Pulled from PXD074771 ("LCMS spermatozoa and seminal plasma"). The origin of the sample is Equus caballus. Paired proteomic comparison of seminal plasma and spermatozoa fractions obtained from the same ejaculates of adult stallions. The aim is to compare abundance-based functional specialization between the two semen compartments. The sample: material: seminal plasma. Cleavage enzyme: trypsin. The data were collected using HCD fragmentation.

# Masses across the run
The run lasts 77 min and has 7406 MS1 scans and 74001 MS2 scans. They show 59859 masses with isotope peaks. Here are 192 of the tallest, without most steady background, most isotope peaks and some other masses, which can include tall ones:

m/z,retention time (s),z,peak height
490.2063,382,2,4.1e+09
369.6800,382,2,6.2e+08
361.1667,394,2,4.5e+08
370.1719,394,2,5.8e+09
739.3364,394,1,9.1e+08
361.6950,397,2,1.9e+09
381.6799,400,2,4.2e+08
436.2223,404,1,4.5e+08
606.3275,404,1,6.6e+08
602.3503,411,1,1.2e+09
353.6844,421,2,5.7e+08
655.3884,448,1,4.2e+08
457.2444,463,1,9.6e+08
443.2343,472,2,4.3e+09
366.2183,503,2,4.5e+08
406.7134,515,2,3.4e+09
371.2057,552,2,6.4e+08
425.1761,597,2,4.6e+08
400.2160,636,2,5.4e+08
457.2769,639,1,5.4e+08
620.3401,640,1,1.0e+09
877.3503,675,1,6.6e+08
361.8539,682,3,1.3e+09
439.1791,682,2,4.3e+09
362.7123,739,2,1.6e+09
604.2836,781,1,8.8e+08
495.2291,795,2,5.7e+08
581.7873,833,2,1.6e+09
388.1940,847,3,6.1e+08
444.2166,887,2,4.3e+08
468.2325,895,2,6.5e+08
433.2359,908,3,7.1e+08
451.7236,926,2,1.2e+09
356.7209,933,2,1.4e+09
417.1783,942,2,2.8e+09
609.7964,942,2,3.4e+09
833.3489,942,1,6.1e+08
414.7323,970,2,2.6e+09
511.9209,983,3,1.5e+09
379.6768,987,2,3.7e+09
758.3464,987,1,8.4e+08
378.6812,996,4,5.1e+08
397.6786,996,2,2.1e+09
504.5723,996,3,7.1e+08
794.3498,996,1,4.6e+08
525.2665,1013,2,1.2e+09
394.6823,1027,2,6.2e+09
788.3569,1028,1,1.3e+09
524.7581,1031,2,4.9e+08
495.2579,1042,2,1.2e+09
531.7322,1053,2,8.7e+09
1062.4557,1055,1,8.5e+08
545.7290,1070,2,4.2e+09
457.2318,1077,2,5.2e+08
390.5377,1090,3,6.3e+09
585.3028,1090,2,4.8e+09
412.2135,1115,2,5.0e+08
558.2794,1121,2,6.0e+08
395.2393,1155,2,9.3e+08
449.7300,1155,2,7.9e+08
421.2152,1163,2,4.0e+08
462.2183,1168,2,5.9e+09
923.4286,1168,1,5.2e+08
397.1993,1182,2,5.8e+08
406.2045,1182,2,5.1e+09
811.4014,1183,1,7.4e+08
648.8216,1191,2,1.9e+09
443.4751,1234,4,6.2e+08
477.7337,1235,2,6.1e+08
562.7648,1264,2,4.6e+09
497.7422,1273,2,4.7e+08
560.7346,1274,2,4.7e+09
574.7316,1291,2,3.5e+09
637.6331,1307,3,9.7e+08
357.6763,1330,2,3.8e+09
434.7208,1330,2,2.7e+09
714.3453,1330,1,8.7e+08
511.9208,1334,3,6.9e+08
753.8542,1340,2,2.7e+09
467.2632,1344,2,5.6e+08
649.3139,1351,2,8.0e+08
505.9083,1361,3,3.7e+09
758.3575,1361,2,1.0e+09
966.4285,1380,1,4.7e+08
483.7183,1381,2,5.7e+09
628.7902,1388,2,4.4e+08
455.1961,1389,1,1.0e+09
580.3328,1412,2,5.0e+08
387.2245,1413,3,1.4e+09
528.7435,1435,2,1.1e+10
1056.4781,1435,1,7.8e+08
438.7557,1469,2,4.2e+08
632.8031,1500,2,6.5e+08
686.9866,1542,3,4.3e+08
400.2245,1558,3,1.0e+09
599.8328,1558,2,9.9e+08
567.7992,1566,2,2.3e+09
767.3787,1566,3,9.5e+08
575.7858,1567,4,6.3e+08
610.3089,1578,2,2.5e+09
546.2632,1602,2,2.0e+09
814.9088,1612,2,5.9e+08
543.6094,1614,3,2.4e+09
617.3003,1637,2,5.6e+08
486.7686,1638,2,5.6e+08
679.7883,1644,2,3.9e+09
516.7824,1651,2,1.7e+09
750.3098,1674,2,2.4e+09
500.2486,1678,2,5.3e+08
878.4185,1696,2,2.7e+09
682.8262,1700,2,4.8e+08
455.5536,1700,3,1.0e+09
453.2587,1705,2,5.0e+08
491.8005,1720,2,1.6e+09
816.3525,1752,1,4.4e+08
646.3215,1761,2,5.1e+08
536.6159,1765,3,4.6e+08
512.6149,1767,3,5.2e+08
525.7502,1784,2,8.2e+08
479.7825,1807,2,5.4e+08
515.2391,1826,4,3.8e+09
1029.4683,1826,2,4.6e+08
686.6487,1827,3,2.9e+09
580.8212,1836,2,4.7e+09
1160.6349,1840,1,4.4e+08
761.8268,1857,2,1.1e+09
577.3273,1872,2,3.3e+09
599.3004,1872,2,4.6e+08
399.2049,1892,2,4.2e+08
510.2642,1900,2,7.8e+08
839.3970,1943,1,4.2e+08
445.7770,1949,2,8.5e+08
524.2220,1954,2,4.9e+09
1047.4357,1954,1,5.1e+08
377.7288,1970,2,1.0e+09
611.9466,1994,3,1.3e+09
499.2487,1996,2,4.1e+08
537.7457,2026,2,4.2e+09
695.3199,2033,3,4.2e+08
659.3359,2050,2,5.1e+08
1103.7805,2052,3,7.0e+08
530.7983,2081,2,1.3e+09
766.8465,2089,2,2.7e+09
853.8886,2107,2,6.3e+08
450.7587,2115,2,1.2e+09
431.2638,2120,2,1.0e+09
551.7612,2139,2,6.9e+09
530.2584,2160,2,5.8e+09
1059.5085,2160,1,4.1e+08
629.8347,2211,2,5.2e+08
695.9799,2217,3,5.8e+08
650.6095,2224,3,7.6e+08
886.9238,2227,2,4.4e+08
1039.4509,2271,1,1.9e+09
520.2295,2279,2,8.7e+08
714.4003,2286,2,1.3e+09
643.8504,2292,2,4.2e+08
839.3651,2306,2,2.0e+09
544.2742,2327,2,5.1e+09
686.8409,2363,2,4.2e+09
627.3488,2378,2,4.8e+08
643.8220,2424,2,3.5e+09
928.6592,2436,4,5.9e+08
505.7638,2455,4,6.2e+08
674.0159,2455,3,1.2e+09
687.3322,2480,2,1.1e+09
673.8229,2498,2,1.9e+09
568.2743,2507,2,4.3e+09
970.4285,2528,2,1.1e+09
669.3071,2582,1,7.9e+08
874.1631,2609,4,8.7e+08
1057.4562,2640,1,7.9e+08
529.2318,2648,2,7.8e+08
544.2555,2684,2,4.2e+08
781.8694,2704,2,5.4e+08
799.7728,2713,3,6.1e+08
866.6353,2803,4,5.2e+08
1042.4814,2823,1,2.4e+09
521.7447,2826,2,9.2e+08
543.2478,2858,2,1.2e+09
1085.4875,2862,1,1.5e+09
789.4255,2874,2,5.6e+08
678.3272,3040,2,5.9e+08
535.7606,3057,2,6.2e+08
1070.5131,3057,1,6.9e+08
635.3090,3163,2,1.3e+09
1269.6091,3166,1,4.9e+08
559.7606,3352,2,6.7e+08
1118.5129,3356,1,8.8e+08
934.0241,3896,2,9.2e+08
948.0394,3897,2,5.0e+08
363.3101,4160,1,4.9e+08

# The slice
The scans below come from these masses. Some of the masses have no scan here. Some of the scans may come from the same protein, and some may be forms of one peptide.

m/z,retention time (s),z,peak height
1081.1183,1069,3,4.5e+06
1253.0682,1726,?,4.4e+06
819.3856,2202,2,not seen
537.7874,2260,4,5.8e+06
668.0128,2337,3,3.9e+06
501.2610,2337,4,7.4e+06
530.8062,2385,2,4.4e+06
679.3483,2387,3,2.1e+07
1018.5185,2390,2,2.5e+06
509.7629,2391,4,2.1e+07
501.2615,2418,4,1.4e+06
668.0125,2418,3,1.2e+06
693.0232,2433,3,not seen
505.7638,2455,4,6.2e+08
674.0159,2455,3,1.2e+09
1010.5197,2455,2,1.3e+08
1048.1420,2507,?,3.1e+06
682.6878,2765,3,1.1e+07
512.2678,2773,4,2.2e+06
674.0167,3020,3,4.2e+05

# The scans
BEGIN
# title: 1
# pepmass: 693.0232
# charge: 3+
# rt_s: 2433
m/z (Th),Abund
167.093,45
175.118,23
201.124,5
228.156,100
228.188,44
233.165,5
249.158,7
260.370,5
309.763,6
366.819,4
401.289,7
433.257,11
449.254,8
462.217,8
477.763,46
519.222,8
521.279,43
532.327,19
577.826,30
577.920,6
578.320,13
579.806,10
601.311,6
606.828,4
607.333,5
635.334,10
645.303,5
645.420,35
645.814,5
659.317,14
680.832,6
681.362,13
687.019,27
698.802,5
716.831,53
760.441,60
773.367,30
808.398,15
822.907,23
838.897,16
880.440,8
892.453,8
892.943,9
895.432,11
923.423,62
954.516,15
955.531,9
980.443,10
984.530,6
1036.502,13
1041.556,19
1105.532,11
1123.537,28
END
Peak labels: y1+ 175.118 | y3+ 401.289 | y4+ 532.327 | y5+ 645.420 | y6+ 760.441 | y7+ 954.516 | y7++ 477.763 | y8+ 1041.556 | y8++ 521.279 | y9++ 577.826 | y10++ 635.334 | y13++ 822.907 | b3+ 433.257 | b6+ 808.398 | b7+ 923.423 | b7++ 462.217 | b8+ 1036.502 | b9+ 1123.537 | b10++ 659.317 | b11++ 716.831 | b12++ 773.367 | b13++ 838.897 | b14++ 895.432 | y14-NH3++ 892.453 | b9-H2O+ 1105.532 | a2+ 249.158 | p-H2O+++ 687.019 | IS internal 201.124
Best hit: YLRPYDDISH(cam)DLMLLR
Confidence in the match: fairly high

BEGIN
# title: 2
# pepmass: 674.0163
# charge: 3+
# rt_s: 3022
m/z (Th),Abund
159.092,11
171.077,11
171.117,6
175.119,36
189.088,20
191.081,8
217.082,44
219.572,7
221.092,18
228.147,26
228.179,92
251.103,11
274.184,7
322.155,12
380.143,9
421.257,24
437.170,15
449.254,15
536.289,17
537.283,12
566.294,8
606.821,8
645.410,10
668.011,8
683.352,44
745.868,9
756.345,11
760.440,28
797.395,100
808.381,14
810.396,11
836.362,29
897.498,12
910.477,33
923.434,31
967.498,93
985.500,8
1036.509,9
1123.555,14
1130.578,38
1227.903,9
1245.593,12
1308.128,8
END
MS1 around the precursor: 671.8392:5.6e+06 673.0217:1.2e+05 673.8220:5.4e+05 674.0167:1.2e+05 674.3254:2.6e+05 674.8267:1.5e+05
Compared with scan 1, this peptide measures about 57.02 Da lighter. Shared peaks include scan 1's b7+, b8+, b9+, y1+, y5+ and y6+. Shifted by that mass, divided by the ion's charge: that scan's y7+ to 897.498, y7++ to 449.254, y10++ to 606.821.
Peak labels: y1+ 175.119 | y5+ 645.410 | y6+ 760.440 | y7+ 897.498 | y7++ 449.254 | y10++ 606.821 | y12++ 745.868 | b7+ 923.434 | b8+ 1036.509 | b9+ 1123.555 | y8-NH3+ 967.498 | p-H2O+++ 668.011
Best hit: YLRPYDDISHDLMLLR
Confidence in the match: high

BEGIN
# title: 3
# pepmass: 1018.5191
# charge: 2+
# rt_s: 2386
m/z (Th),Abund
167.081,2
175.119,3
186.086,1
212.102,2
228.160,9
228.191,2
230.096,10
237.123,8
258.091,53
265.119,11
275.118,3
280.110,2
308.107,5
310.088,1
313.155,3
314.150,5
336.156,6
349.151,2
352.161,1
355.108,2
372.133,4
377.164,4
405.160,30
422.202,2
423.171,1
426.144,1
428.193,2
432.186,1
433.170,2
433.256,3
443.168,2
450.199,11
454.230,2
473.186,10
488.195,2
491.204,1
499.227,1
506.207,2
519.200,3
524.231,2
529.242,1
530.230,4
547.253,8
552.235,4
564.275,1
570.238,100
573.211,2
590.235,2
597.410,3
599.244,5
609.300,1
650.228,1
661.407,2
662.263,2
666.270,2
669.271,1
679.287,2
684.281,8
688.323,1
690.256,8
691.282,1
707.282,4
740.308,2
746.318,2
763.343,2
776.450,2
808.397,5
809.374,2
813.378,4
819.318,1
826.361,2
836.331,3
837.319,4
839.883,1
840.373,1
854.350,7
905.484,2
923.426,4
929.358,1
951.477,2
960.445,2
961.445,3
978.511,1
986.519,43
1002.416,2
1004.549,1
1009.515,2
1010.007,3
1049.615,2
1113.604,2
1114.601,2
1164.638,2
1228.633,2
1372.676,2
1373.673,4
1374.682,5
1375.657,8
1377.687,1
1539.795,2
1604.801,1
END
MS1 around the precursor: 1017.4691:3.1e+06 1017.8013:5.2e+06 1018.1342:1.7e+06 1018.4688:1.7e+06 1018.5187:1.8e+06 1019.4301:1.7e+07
Against scan 2, the neutral mass is about 16.00 Da heavier. Shared peaks include scan 2's b7+ and y1+. Shifted by that mass: that scan's y5+ to 661.407.
Peak labels: y1+ 175.119 | y5+ 661.407 | y9+ 1113.604 | y10+ 1228.633 | b3+ 433.256 | b6+ 808.397 | b7+ 923.426 | b11++ 688.323 | y5-CH4SO+ 597.410 | y9-CH4SO+ 1049.615 | y10-CH4SO+ 1164.638 | b13-H2O++ 809.374 | p-CH4SO++ 986.519 | p-H2O++ 1009.515 | p-NH3++ 1010.007 | y9+ iso1 1114.601
Best hit: YLRPYDDISHDLM(ox)LLR
Confidence in the match: fairly high

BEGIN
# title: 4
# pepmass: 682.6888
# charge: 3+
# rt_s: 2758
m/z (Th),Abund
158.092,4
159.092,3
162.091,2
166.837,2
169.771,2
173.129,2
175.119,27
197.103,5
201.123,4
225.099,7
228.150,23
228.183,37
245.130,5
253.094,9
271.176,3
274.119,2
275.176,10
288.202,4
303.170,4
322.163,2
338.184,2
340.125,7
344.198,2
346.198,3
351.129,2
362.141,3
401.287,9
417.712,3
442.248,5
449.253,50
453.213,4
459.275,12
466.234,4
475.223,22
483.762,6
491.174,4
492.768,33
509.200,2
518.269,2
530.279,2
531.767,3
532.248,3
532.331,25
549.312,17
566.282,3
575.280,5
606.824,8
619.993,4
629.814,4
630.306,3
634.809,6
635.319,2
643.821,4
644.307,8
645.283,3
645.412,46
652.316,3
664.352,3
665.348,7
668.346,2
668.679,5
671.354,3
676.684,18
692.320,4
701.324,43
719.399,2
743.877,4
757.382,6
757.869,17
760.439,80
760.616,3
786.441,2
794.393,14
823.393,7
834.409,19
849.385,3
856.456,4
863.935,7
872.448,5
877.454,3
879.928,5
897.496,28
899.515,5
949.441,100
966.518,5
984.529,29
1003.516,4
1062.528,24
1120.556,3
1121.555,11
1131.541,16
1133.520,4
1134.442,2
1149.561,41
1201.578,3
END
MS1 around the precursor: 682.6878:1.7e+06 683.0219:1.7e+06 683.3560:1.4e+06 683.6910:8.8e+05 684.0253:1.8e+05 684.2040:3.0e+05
Compared with scan 2, this peptide measures about 26.02 Da heavier. Shared peaks include that scan's y1+, y5+, y6+, y7+, y7++ and y10++. Shifted by that mass: that scan's b7+ to 949.441, b8+ to 1062.528, b9+ to 1149.561.
Peak labels: y1+ 175.119 | y2+ 288.202 | y3+ 401.287 | y4+ 532.331 | y5+ 645.412 | y6+ 760.439 | y7+ 897.496 | y7++ 449.253 | y8+ 984.529 | y8++ 492.768 | y9++ 549.312 | y10++ 606.824 | y13++ 794.393 | y14++ 872.448 | b2+ 303.170 | b3+ 459.275 | b6+ 834.409 | b6++ 417.712 | b7+ 949.441 | b7++ 475.223 | b8+ 1062.528 | b8++ 531.767 | b9+ 1149.561 | b9++ 575.280 | b10++ 643.821 | b11++ 701.324 | b12++ 757.869 | b13++ 823.393 | b14++ 879.928 | y1-NH3+ 158.092 | y2-NH3+ 271.176 | y8-H2O+ 966.518 | y8-H2O++ 483.762 | y14-NH3++ 863.935 | b3-NH3+ 442.248 | b9-H2O+ 1131.541 | b9-H2O++ 566.282 | b10-H2O++ 634.809 | b11-H2O++ 692.320 | a1+ 162.091 | a2+ 275.176 | a9+ 1121.555 | p-H2O+++ 676.684 | IS-CO internal 173.129 | SH-CO internal 197.103 | IS internal 201.123 | SH internal 225.099 | LM internal 245.130 | HD internal 253.094 | ISH internal 338.184 | SHD internal 340.125 | DISH internal 453.213 | PYDD internal 491.174 | RPYD internal 532.248
Best hit: (+26)-YLRPYDDISHDLMLLR
Confidence in the match: medium

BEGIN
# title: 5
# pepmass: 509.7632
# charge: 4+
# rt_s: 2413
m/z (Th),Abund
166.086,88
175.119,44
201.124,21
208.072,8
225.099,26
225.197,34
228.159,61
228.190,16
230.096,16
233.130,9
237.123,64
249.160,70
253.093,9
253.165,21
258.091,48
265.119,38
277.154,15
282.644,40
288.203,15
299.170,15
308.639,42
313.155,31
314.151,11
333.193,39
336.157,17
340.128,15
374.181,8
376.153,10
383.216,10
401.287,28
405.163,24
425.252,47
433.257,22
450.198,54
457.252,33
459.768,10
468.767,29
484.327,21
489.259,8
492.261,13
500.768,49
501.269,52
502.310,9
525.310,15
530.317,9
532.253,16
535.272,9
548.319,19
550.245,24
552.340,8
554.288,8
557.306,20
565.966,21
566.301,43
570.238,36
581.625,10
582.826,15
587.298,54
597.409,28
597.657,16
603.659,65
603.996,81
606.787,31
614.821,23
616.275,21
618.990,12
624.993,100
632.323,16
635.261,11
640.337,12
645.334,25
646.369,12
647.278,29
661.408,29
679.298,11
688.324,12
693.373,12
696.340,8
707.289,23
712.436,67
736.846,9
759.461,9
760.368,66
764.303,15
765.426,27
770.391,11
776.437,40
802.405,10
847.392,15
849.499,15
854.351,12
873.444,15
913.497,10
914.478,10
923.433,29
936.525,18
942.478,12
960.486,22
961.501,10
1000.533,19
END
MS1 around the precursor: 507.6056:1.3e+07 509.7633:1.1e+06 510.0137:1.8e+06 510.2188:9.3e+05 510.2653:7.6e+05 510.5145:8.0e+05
Same neutral mass as scan 3, in a different charge state and at about the same time. Shared peaks include scan 3's b3+, b7+, b11++, y1+ and y5+.
Peak labels: y1+ 175.119 | y2+ 288.203 | y3+ 401.287 | y4+ 548.319 | y5+ 661.408 | y6+ 776.437 | y7+ 913.497 | y7++ 457.252 | y8+ 1000.533 | y8++ 500.768 | y9++ 557.306 | y10++ 614.821 | y13++ 802.405 | y13+++ 535.272 | y14+++ 587.298 | y15+++ 624.993 | b2+ 277.154 | b3+ 433.257 | b4+ 530.317 | b5+ 693.373 | b7+ 923.433 | b11++ 688.324 | y4-CH4SO+ 484.327 | y5-CH4SO+ 597.409 | y6-CH4SO+ 712.436 | y7-CH4SO+ 849.499 | y7-CH4SO++ 425.252 | y8-CH4SO+ 936.525 | y8-CH4SO++ 468.767 | y8-NH3++ 492.261 | y9-CH4SO++ 525.310 | y10-CH4SO++ 582.826 | y13-CH4SO++ 770.391 | a2+ 249.160 | SHD internal 340.128 | PYD internal 376.153 | RPYD internal 532.253 | y8++ iso1 501.269
Best hit: YLRPYDDISHDLM(ox)LLR
Confidence in the match: high

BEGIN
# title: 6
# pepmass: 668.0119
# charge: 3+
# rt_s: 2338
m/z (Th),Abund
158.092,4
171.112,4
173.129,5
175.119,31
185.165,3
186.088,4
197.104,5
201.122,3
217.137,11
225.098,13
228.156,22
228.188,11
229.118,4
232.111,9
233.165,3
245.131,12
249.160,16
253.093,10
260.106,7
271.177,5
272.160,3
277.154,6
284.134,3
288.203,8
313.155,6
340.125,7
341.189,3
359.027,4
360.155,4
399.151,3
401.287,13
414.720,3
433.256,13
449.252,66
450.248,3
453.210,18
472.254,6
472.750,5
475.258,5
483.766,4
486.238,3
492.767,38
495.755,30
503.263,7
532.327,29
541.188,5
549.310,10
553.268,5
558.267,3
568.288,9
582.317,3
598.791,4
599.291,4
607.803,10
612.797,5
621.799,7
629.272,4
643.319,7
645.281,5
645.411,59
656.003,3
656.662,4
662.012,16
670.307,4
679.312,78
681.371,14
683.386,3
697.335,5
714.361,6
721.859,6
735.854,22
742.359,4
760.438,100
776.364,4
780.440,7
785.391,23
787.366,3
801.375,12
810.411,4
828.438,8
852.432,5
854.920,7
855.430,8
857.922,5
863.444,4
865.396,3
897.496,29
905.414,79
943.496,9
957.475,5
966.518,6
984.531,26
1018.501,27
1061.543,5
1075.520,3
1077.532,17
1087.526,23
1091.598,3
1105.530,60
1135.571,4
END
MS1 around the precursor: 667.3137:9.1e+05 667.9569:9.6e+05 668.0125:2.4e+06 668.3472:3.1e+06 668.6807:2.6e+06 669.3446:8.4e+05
Peak labels: y1+ 175.119 | y2+ 288.203 | y3+ 401.287 | y4+ 532.327 | y5+ 645.411 | y6+ 760.438 | y7+ 897.496 | y7++ 449.252 | y8+ 984.531 | y8++ 492.767 | y9++ 549.310 | y13++ 785.391 | y14++ 863.444 | b2+ 277.154 | b3+ 433.256 | b7+ 905.414 | b7++ 453.210 | b8+ 1018.501 | b9+ 1105.530 | b9++ 553.268 | b10++ 621.799 | b11++ 679.312 | b12++ 735.854 | b13++ 801.375 | b14++ 857.922 | y1-NH3+ 158.092 | y2-NH3+ 271.177 | y8-H2O+ 966.518 | y8-H2O++ 483.766 | y14-NH3++ 854.920 | b9-H2O+ 1087.526 | b10-H2O++ 612.797 | b11-H2O++ 670.307 | a2+ 249.160 | a9+ 1077.532 | p-H2O+++ 662.012 | IS-CO internal 173.129 | SH-CO internal 197.104 | IS internal 201.122 | LM-CO internal 217.137 | SH internal 225.098 | DI internal 229.118 | LM internal 245.131 | HD internal 253.093 | SHD internal 340.125 | y14-NH3++ iso1 855.430
Best hit: YLRPYD(-h2o)DISHDLMLLR
Confidence in the match: low
Alternative assignments: YLRPYDD(-h2o)ISHDLMLLR (low)
Same sequence; the site is what is uncertain.

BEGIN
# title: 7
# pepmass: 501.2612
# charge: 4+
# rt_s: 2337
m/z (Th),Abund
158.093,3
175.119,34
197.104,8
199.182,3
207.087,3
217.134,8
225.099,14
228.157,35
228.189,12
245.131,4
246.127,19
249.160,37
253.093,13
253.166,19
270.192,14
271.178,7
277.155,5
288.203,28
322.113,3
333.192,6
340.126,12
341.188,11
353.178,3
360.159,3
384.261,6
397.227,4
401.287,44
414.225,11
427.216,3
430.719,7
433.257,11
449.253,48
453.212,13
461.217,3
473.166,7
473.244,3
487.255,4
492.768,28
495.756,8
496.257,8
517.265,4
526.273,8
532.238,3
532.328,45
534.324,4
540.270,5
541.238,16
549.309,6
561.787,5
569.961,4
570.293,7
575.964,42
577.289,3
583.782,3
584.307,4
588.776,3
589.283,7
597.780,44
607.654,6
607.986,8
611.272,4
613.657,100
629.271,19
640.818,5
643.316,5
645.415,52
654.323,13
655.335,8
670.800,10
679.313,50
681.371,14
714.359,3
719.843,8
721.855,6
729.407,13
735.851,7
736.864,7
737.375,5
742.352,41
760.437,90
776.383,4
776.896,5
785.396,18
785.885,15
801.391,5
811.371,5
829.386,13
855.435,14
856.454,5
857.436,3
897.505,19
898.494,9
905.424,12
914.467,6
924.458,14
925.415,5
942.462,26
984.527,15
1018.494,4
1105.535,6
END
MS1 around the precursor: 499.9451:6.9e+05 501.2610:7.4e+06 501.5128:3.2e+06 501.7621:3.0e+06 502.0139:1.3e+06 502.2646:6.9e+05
Peak labels: y1+ 175.119 | y2+ 288.203 | y3+ 401.287 | y4+ 532.328 | y5+ 645.415 | y6+ 760.437 | y7+ 897.505 | y7++ 449.253 | y8+ 984.527 | y8++ 492.768 | y9++ 549.309 | y11++ 655.335 | y12++ 736.864 | y13++ 785.396 | y14+++ 575.964 | y15+++ 613.657 | b2+ 277.155 | b3+ 433.257 | b3++ 217.134 | b7+ 905.424 | b7++ 453.212 | b8+ 1018.494 | b9+ 1105.535 | b11++ 679.313 | b12++ 735.851 | b15++ 914.467 | y1-NH3+ 158.093 | y2-H2O+ 270.192 | y2-NH3+ 271.178 | y3-NH3+ 384.261 | y13-H2O++ 776.383 | b11-NH3++ 670.800 | a2+ 249.160 | SH-CO internal 197.104 | SH-H2O internal 207.087 | SH internal 225.099 | LM internal 245.131 | HD internal 253.093 | SHD-H2O internal 322.113 | SHD internal 340.126 | DLM internal 360.159 | PYD(-h2o)D internal 473.166 | DLML internal 473.244
Best hit: YLRPYD(-h2o)DISHDLMLLR
Confidence in the match: low
Alternative assignments: YLRPYDD(-h2o)ISHDLMLLR (low)
Same sequence; the site is what is uncertain.

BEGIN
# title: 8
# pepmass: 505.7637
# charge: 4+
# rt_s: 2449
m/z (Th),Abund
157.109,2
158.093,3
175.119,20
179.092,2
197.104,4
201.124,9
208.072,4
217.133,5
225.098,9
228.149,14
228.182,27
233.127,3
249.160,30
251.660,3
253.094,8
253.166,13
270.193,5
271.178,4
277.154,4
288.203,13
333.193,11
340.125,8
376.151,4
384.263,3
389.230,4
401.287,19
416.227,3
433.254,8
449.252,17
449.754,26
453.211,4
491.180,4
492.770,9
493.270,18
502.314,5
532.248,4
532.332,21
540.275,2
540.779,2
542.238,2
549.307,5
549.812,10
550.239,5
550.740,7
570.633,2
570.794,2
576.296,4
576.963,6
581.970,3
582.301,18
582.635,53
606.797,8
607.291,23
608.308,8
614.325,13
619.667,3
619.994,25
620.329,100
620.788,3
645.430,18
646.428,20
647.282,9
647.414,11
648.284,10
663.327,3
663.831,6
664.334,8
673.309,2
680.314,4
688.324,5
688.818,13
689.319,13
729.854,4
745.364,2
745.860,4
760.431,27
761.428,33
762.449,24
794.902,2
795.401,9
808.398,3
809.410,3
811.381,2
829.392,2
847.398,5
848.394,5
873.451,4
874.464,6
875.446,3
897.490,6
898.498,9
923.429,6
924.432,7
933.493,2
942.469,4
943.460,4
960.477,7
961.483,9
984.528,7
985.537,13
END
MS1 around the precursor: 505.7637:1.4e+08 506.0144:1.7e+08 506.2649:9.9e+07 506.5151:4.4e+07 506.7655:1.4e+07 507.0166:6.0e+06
The same neutral mass as scan 2, in a different charge state, but 10 min earlier. Shared peaks include that scan's b7+, y1+, y6+, y7+, y7++ and y12++.
Peak labels: y1+ 175.119 | y2+ 288.203 | y3+ 401.287 | y4+ 532.332 | y6+ 760.431 | y7+ 897.490 | y7++ 449.252 | y8+ 984.528 | y8++ 492.770 | y9++ 549.307 | y11++ 664.334 | y12++ 745.860 | y14+++ 581.970 | y15+++ 619.667 | b2+ 277.154 | b3+ 433.254 | b3++ 217.133 | b6+ 808.398 | b7+ 923.429 | b11++ 688.324 | y1-H2O+ 157.109 | y1-NH3+ 158.093 | y2-H2O+ 270.193 | y2-NH3+ 271.178 | y3-NH3+ 384.263 | b3-NH3+ 416.227 | b7-H2O++ 453.211 | a2+ 249.160 | SHD internal 340.125 | PYD internal 376.151 | PYDD internal 491.180 | RPYD internal 532.248
Best hit: YLRPYDDISHDLMLLR
Confidence in the match: high

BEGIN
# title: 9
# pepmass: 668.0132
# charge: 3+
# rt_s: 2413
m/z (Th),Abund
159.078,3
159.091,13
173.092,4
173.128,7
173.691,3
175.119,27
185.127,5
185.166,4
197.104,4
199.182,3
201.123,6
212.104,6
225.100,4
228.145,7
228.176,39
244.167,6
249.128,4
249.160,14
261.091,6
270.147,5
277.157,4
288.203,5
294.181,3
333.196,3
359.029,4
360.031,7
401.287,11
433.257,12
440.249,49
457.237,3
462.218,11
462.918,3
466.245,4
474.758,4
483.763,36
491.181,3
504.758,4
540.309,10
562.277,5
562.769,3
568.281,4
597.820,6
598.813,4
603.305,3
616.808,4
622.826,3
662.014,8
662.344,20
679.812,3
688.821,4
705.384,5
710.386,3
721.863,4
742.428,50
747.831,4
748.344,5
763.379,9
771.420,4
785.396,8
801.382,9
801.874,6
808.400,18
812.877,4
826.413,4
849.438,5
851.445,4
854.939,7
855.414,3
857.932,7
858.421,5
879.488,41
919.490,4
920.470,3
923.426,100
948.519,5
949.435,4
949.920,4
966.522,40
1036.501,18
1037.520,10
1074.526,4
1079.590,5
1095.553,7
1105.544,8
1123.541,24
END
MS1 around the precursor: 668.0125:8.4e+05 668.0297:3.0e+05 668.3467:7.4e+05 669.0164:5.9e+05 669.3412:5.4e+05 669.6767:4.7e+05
Compared with scan 8, this peptide measures about 18.01 Da lighter. Recurring here: that scan's b2+, b3+, b6+, b7+, y1+, y2+ and y3+. Moved by the same mass, divided by the ion's charge: that scan's y6+ to 742.428, y7+ to 879.488, y7++ to 440.249, y8+ to 966.522, y8++ to 483.763.
Peak labels: y1+ 175.119 | y2+ 288.203 | y3+ 401.287 | y6+ 742.428 | y7+ 879.488 | y7++ 440.249 | y8+ 966.522 | y8++ 483.763 | y9+ 1079.590 | y9++ 540.309 | y10++ 597.820 | y13++ 785.396 | b2+ 277.157 | b3+ 433.257 | b6+ 808.400 | b7+ 923.426 | b7++ 462.218 | b8+ 1036.501 | b9+ 1123.541 | b9++ 562.277 | b13++ 801.382 | y8-H2O+ 948.519 | y8-H2O++ 474.758 | y14-NH3++ 854.939 | b9-H2O+ 1105.544 | a2+ 249.160 | a9+ 1095.553 | p-H2O+++ 662.014 | p-NH3+++ 662.344 | IS-CO internal 173.128 | SH-CO internal 197.104 | IS internal 201.123 | SH internal 225.100 | PYDD internal 491.181
Best hit: YLRPYDDISHD(-h2o)LMLLR
Confidence in the match: fairly high

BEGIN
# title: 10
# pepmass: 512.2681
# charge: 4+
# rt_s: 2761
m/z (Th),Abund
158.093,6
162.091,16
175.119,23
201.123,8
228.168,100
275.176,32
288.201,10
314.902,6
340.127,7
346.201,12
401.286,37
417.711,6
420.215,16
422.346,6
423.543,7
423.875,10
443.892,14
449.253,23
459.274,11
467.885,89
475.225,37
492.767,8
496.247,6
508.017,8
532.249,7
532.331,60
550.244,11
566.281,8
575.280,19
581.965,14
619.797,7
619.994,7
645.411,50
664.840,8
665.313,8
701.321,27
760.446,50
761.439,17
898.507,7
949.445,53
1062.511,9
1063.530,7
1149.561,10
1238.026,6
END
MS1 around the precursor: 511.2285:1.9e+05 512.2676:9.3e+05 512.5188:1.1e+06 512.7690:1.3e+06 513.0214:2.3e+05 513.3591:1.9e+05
Compared with scan 2, this peptide measures about 26.02 Da heavier. Recurring here: scan 2's y1+, y5+, y6+ and y7++. Moved by the same mass: that scan's b7+ to 949.445, b8+ to 1062.511, b9+ to 1149.561.
Peak labels: y1+ 175.119 | y2+ 288.201 | y3+ 401.286 | y4+ 532.331 | y5+ 645.411 | y6+ 760.446 | y7++ 449.253 | y8++ 492.767 | y14+++ 581.965 | b3+ 459.274 | b6++ 417.711 | b7+ 949.445 | b7++ 475.225 | b8+ 1062.511 | b9+ 1149.561 | b9++ 575.280 | b11++ 701.321 | b11+++ 467.885 | y1-NH3+ 158.093 | b9-H2O++ 566.281 | a1+ 162.091 | a2+ 275.176 | p-NH3++++ 508.017 | IS internal 201.123 | SHD internal 340.127 | RPYD internal 532.249
Best hit: (+26)-YLRPYDDISHDLMLLR
Confidence in the match: medium

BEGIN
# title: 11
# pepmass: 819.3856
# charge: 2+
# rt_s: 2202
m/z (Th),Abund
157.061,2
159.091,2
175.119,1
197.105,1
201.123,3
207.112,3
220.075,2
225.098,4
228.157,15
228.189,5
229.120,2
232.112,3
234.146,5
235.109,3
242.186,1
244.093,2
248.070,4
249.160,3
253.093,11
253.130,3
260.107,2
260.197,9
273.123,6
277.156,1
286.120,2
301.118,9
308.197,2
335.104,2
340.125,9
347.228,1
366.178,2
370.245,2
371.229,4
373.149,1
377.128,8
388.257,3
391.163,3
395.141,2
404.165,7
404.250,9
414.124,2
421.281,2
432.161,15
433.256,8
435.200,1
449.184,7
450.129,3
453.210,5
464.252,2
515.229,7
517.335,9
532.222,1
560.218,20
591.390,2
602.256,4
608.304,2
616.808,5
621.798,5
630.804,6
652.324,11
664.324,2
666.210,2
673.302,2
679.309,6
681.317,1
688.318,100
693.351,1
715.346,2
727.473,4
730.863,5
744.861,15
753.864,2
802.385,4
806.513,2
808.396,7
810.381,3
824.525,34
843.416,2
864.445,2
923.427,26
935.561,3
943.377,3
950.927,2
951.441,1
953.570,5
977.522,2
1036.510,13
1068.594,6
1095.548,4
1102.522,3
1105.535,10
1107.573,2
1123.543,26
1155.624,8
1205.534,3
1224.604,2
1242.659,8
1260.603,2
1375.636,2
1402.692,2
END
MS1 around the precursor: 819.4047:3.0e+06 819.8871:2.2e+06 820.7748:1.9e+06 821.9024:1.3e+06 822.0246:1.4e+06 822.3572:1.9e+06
Compared with scan 8, the neutral mass is about 382.27 Da lighter. The peaks in common include scan 8's b2+, b3+, b6+, b7+ and b11++. Shifted by that mass: that scan's y7+ to 515.229 (y4+ here), y8+ to 602.256 (y5+ here).
Peak labels: y4+ 515.229 | y5+ 602.256 | y6+ 715.346 | y11++ 681.317 | b2+ 277.156 | b3+ 433.256 | b6+ 808.396 | b7+ 923.427 | b8+ 1036.510 | b9+ 1123.543 | b10+ 1260.603 | b10++ 630.804 | b11+ 1375.636 | b11++ 688.318 | b12++ 744.861 | b7-H2O++ 453.210 | b9-H2O+ 1105.535 | b10-H2O++ 621.798 | b11-H2O++ 679.309 | a2+ 249.160 | a9+ 1095.548 | p-H2O++ 810.381 | SH-CO internal 197.105 | IS internal 201.123 | SH internal 225.098 | DI internal 229.120 | HD internal 253.093 | SHD internal 340.125 | HDL internal 366.178
Best hit: YLRPYDDISHDLM
Confidence in the match: high

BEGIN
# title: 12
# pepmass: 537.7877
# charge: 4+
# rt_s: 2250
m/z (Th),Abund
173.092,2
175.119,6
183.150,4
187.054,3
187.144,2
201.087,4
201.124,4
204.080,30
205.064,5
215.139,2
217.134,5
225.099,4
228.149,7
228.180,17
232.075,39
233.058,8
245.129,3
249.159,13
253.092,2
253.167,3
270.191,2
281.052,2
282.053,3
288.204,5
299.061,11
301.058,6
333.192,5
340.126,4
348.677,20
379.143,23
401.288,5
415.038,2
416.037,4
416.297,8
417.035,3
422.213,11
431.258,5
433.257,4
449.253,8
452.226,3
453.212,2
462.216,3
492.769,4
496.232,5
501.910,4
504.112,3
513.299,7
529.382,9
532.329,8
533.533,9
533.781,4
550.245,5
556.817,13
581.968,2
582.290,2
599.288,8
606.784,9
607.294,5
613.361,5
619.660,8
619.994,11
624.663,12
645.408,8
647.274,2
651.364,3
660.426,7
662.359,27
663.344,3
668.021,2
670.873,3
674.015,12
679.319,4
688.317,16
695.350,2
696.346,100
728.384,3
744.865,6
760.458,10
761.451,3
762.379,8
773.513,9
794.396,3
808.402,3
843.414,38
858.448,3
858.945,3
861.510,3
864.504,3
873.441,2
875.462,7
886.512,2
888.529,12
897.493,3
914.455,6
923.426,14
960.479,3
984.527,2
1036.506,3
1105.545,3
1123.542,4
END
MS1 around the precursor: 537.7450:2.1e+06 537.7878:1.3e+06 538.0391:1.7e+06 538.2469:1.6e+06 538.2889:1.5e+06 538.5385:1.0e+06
Peak labels: no ion series assigned
Best hit: none found
A peptide near this m/z would explain some peaks: C(cam)AFPFNYR [z=2] - y1+ 175.119 | b2+ 232.075 | b3+ 379.143 | y3+ 452.226 | y5+ 696.346 | y6+ 843.414 | y7+ 914.455

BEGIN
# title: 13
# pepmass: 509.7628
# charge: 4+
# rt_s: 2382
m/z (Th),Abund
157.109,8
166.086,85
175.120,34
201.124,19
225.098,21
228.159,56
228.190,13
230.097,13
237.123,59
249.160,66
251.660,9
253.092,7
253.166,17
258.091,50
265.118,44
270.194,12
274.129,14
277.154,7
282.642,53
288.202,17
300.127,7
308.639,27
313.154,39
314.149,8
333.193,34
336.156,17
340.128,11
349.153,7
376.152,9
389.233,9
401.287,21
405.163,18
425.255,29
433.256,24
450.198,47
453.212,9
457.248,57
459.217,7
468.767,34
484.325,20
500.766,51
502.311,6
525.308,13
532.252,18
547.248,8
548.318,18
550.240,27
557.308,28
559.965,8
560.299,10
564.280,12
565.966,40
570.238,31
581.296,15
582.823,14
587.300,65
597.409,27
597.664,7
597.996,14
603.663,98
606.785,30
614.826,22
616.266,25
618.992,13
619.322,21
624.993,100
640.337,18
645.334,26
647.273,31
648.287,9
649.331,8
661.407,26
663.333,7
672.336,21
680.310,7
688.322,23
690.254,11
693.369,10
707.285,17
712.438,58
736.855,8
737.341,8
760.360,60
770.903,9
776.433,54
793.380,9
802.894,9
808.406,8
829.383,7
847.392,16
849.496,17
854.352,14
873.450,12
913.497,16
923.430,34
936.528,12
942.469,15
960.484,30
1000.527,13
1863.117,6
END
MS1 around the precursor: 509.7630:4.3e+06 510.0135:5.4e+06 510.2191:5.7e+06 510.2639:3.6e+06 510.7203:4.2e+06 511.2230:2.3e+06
Same neutral mass as scan 3, at another charge and at about the same time. Recurring here: that scan's b3+, b6+, b7+, b11++, y1+ and y5+.
Peak labels: y1+ 175.120 | y2+ 288.202 | y3+ 401.287 | y4+ 548.318 | y5+ 661.407 | y6+ 776.433 | y7+ 913.497 | y7++ 457.248 | y8+ 1000.527 | y8++ 500.766 | y9++ 557.308 | y10++ 614.826 | y11++ 672.336 | y14+++ 587.300 | y15+++ 624.993 | b2+ 277.154 | b3+ 433.256 | b5+ 693.369 | b6+ 808.406 | b7+ 923.430 | b11++ 688.322 | b11+++ 459.217 | y1-H2O+ 157.109 | y2-H2O+ 270.194 | y4-CH4SO+ 484.325 | y5-CH4SO+ 597.409 | y6-CH4SO+ 712.438 | y7-CH4SO+ 849.496 | y8-CH4SO+ 936.528 | y8-CH4SO++ 468.767 | y9-CH4SO++ 525.308 | y10-CH4SO++ 582.823 | y11-CH4SO++ 640.337 | y11-H2O++ 663.333 | y13-H2O++ 793.380 | b7-H2O++ 453.212 | a2+ 249.160 | SHD internal 340.128 | PYD internal 376.152 | RPYD internal 532.252
Best hit: YLRPYDDISHDLM(ox)LLR
Confidence in the match: high

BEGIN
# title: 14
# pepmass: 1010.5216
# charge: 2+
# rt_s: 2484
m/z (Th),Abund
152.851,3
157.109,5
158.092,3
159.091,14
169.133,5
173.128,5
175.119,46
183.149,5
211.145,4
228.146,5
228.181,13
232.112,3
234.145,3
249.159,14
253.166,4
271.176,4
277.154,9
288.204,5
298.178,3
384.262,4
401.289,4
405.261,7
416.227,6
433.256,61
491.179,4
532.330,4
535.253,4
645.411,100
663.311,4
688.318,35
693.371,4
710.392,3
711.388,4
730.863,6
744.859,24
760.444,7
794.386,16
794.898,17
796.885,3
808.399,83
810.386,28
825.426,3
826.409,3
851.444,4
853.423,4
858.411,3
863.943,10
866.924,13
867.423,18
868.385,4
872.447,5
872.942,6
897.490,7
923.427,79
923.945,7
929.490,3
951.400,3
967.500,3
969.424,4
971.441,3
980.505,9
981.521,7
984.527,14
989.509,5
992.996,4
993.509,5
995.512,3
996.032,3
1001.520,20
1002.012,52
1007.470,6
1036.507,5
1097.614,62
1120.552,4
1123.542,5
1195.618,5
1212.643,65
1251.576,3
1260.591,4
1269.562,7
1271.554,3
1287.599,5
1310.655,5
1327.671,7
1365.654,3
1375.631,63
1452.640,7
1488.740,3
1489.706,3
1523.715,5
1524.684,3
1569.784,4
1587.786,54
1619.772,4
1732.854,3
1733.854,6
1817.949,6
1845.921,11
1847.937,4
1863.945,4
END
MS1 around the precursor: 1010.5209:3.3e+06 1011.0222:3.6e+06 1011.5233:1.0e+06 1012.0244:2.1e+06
The same neutral mass as scan 2, in a different charge state, but 9 min earlier. Shared peaks include that scan's b7+, b8+, b9+, y1+, y5+, y6+ and y7+.
Peak labels: y1+ 175.119 | y2+ 288.204 | y3+ 401.289 | y4+ 532.330 | y5+ 645.411 | y6+ 760.444 | y7+ 897.490 | y8+ 984.527 | y9+ 1097.614 | y10+ 1212.643 | y11+ 1327.671 | y13+ 1587.786 | y13++ 794.386 | y14++ 872.447 | b2+ 277.154 | b3+ 433.256 | b5+ 693.371 | b6+ 808.399 | b7+ 923.427 | b8+ 1036.507 | b9+ 1123.542 | b10+ 1260.591 | b11+ 1375.631 | b11++ 688.318 | b12++ 744.859 | b13+ 1619.772 | b13++ 810.386 | b14+ 1732.854 | b14++ 866.924 | b15+ 1845.921 | y1-H2O+ 157.109 | y1-NH3+ 158.092 | y2-NH3+ 271.176 | y3-NH3+ 384.262 | y8-NH3+ 967.500 | y10-NH3+ 1195.618 | y11-NH3+ 1310.655 | y13-H2O+ 1569.784 | y14-NH3++ 863.943 | b3-NH3+ 416.227 | b14-NH3++ 858.411 | a2+ 249.159 | a3+ 405.261 | p-H2O++ 1001.520 | p-NH3++ 1002.012 | PYDD internal 491.179 | b14++ iso1 867.423 | y14++ iso1 872.942 | b14+ iso1 1733.854
Best hit: YLRPYDDISHDLMLLR
Confidence in the match: high

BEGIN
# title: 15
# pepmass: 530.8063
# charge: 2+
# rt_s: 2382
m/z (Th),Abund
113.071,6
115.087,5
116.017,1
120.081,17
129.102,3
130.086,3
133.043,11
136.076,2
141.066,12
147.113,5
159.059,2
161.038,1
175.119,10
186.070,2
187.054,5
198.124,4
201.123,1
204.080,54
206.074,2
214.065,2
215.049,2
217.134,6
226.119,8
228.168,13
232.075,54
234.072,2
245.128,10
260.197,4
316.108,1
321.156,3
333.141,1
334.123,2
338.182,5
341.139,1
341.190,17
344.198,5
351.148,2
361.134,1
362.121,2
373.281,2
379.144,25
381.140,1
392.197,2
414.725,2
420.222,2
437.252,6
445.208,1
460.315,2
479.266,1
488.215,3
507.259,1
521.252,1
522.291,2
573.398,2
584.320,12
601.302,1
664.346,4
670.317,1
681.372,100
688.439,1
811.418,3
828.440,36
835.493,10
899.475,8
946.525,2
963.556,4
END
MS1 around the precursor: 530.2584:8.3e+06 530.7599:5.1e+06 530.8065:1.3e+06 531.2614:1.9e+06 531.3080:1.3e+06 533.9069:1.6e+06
Peak labels: y1+ 147.113 | y2+ 260.197 | y3+ 373.281 | y4+ 460.315 | y5+ 573.398 | y7+ 835.493 | y8+ 963.556 | b2+ 226.119 | b4+ 488.215 | b5+ 601.302 | y1-H2O+ 129.102 | y1-NH3+ 130.086 | y8-NH3+ 946.525 | b6-H2O+ 670.317 | a2+ 198.124 | p-NH3++ 522.291 | immonium F 120.081
Best hit: PQFDLSLLK
Confidence in the match: fairly high

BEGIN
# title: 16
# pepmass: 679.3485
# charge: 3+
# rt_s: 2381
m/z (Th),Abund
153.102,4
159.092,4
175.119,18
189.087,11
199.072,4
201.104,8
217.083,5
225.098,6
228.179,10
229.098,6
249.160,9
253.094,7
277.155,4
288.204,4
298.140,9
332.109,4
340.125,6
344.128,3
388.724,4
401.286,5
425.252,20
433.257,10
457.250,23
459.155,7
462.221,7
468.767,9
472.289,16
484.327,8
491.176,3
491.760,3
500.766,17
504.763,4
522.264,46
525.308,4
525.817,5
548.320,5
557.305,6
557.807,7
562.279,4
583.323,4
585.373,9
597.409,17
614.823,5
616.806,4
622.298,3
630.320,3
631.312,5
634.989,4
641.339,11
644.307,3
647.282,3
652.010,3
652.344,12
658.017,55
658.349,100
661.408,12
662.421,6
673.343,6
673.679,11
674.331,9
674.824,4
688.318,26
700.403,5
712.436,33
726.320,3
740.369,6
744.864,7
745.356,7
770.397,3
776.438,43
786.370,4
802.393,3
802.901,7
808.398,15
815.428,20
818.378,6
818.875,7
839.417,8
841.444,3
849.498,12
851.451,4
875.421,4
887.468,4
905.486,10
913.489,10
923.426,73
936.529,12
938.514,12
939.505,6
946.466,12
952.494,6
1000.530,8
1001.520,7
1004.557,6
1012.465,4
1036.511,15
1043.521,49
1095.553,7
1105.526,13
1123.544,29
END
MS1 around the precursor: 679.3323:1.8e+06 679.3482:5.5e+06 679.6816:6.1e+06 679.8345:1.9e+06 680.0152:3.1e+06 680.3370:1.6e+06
Same neutral mass as scan 3, at another charge and at about the same time. Shared peaks include that scan's b3+, b6+, b7+, b11++, y1+ and y5+.
Peak labels: y1+ 175.119 | y2+ 288.204 | y3+ 401.286 | y4+ 548.320 | y5+ 661.408 | y6+ 776.438 | y6++ 388.724 | y7+ 913.489 | y7++ 457.250 | y8+ 1000.530 | y8++ 500.766 | y9++ 557.305 | y10++ 614.823 | y13++ 802.393 | b2+ 277.155 | b3+ 433.257 | b6+ 808.398 | b7+ 923.426 | b7++ 462.221 | b8+ 1036.511 | b9+ 1123.544 | b9++ 562.279 | b11++ 688.318 | b12++ 744.864 | b13++ 818.378 | y4-CH4SO+ 484.327 | y5-CH4SO+ 597.409 | y6-CH4SO+ 712.436 | y7-CH4SO+ 849.498 | y7-CH4SO++ 425.252 | y8-CH4SO+ 936.529 | y8-CH4SO++ 468.767 | y8-H2O++ 491.760 | y9-CH4SO++ 525.308 | y12-NH3++ 745.356 | y13-CH4SO++ 770.397 | b9-H2O+ 1105.526 | b10-NH3++ 622.298 | a2+ 249.160 | a9+ 1095.553 | p-CH4SO+++ 658.017 | p-H2O+++ 673.343 | p-NH3+++ 673.679 | SHD internal 340.125 | PYDD internal 491.176 | y9++ iso1 557.807 | p-CH4SO+++ iso1 658.349 | b13++ iso1 818.875
Best hit: YLRPYDDISHDLM(ox)LLR
Confidence in the match: high
Apparently also in the isolation window: DSIPMDDIPSLR [z=2] - y4+ 472.289 | y5+ 585.373 | y6+ 700.403 | y7+ 815.428 | y8+ 946.466 | y9+ 1043.521

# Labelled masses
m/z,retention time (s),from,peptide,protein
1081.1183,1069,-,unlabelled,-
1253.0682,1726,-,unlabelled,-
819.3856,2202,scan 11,YLRPYDDISHDLM,KLK1E2
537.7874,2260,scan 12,unlabelled,-
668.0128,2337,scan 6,YLRPYD(-h2o)DISHDLMLLR (site uncertain),KLK1E2
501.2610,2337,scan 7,YLRPYD(-h2o)DISHDLMLLR (site uncertain),KLK1E2
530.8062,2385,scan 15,PQFDLSLLK,KLK1E2
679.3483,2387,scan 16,YLRPYDDISHDLM(ox)LLR,KLK1E2
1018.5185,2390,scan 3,YLRPYDDISHDLM(ox)LLR,KLK1E2
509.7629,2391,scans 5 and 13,YLRPYDDISHDLM(ox)LLR,KLK1E2
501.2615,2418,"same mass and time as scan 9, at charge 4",YLRPYDDISHD(-h2o)LMLLR,KLK1E2
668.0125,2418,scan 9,YLRPYDDISHD(-h2o)LMLLR,KLK1E2
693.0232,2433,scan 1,YLRPYDDISH(cam)DLMLLR,KLK1E2
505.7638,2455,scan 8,YLRPYDDISHDLMLLR,KLK1E2
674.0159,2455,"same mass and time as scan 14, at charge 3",YLRPYDDISHDLMLLR,KLK1E2
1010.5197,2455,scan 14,YLRPYDDISHDLMLLR,KLK1E2
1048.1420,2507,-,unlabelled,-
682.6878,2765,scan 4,(+26)-YLRPYDDISHDLMLLR (uncertain),"KLK1E2, if the peptide is right"
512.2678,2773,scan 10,(+26)-YLRPYDDISHDLMLLR (uncertain),"KLK1E2, if the peptide is right"
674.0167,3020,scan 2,YLRPYDDISHDLMLLR,KLK1E2

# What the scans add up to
- Scans 1, 2, 3, 5, 6, 7, 8, 9, 11, 13, 14, 15 and 16: 3 peptides of Kallikrein-1E2 (KLK1E2, Q6H321). These scans cover residues 99-107 and 110-125 of its 261 residues. Scans 4 and 10 may belong here too.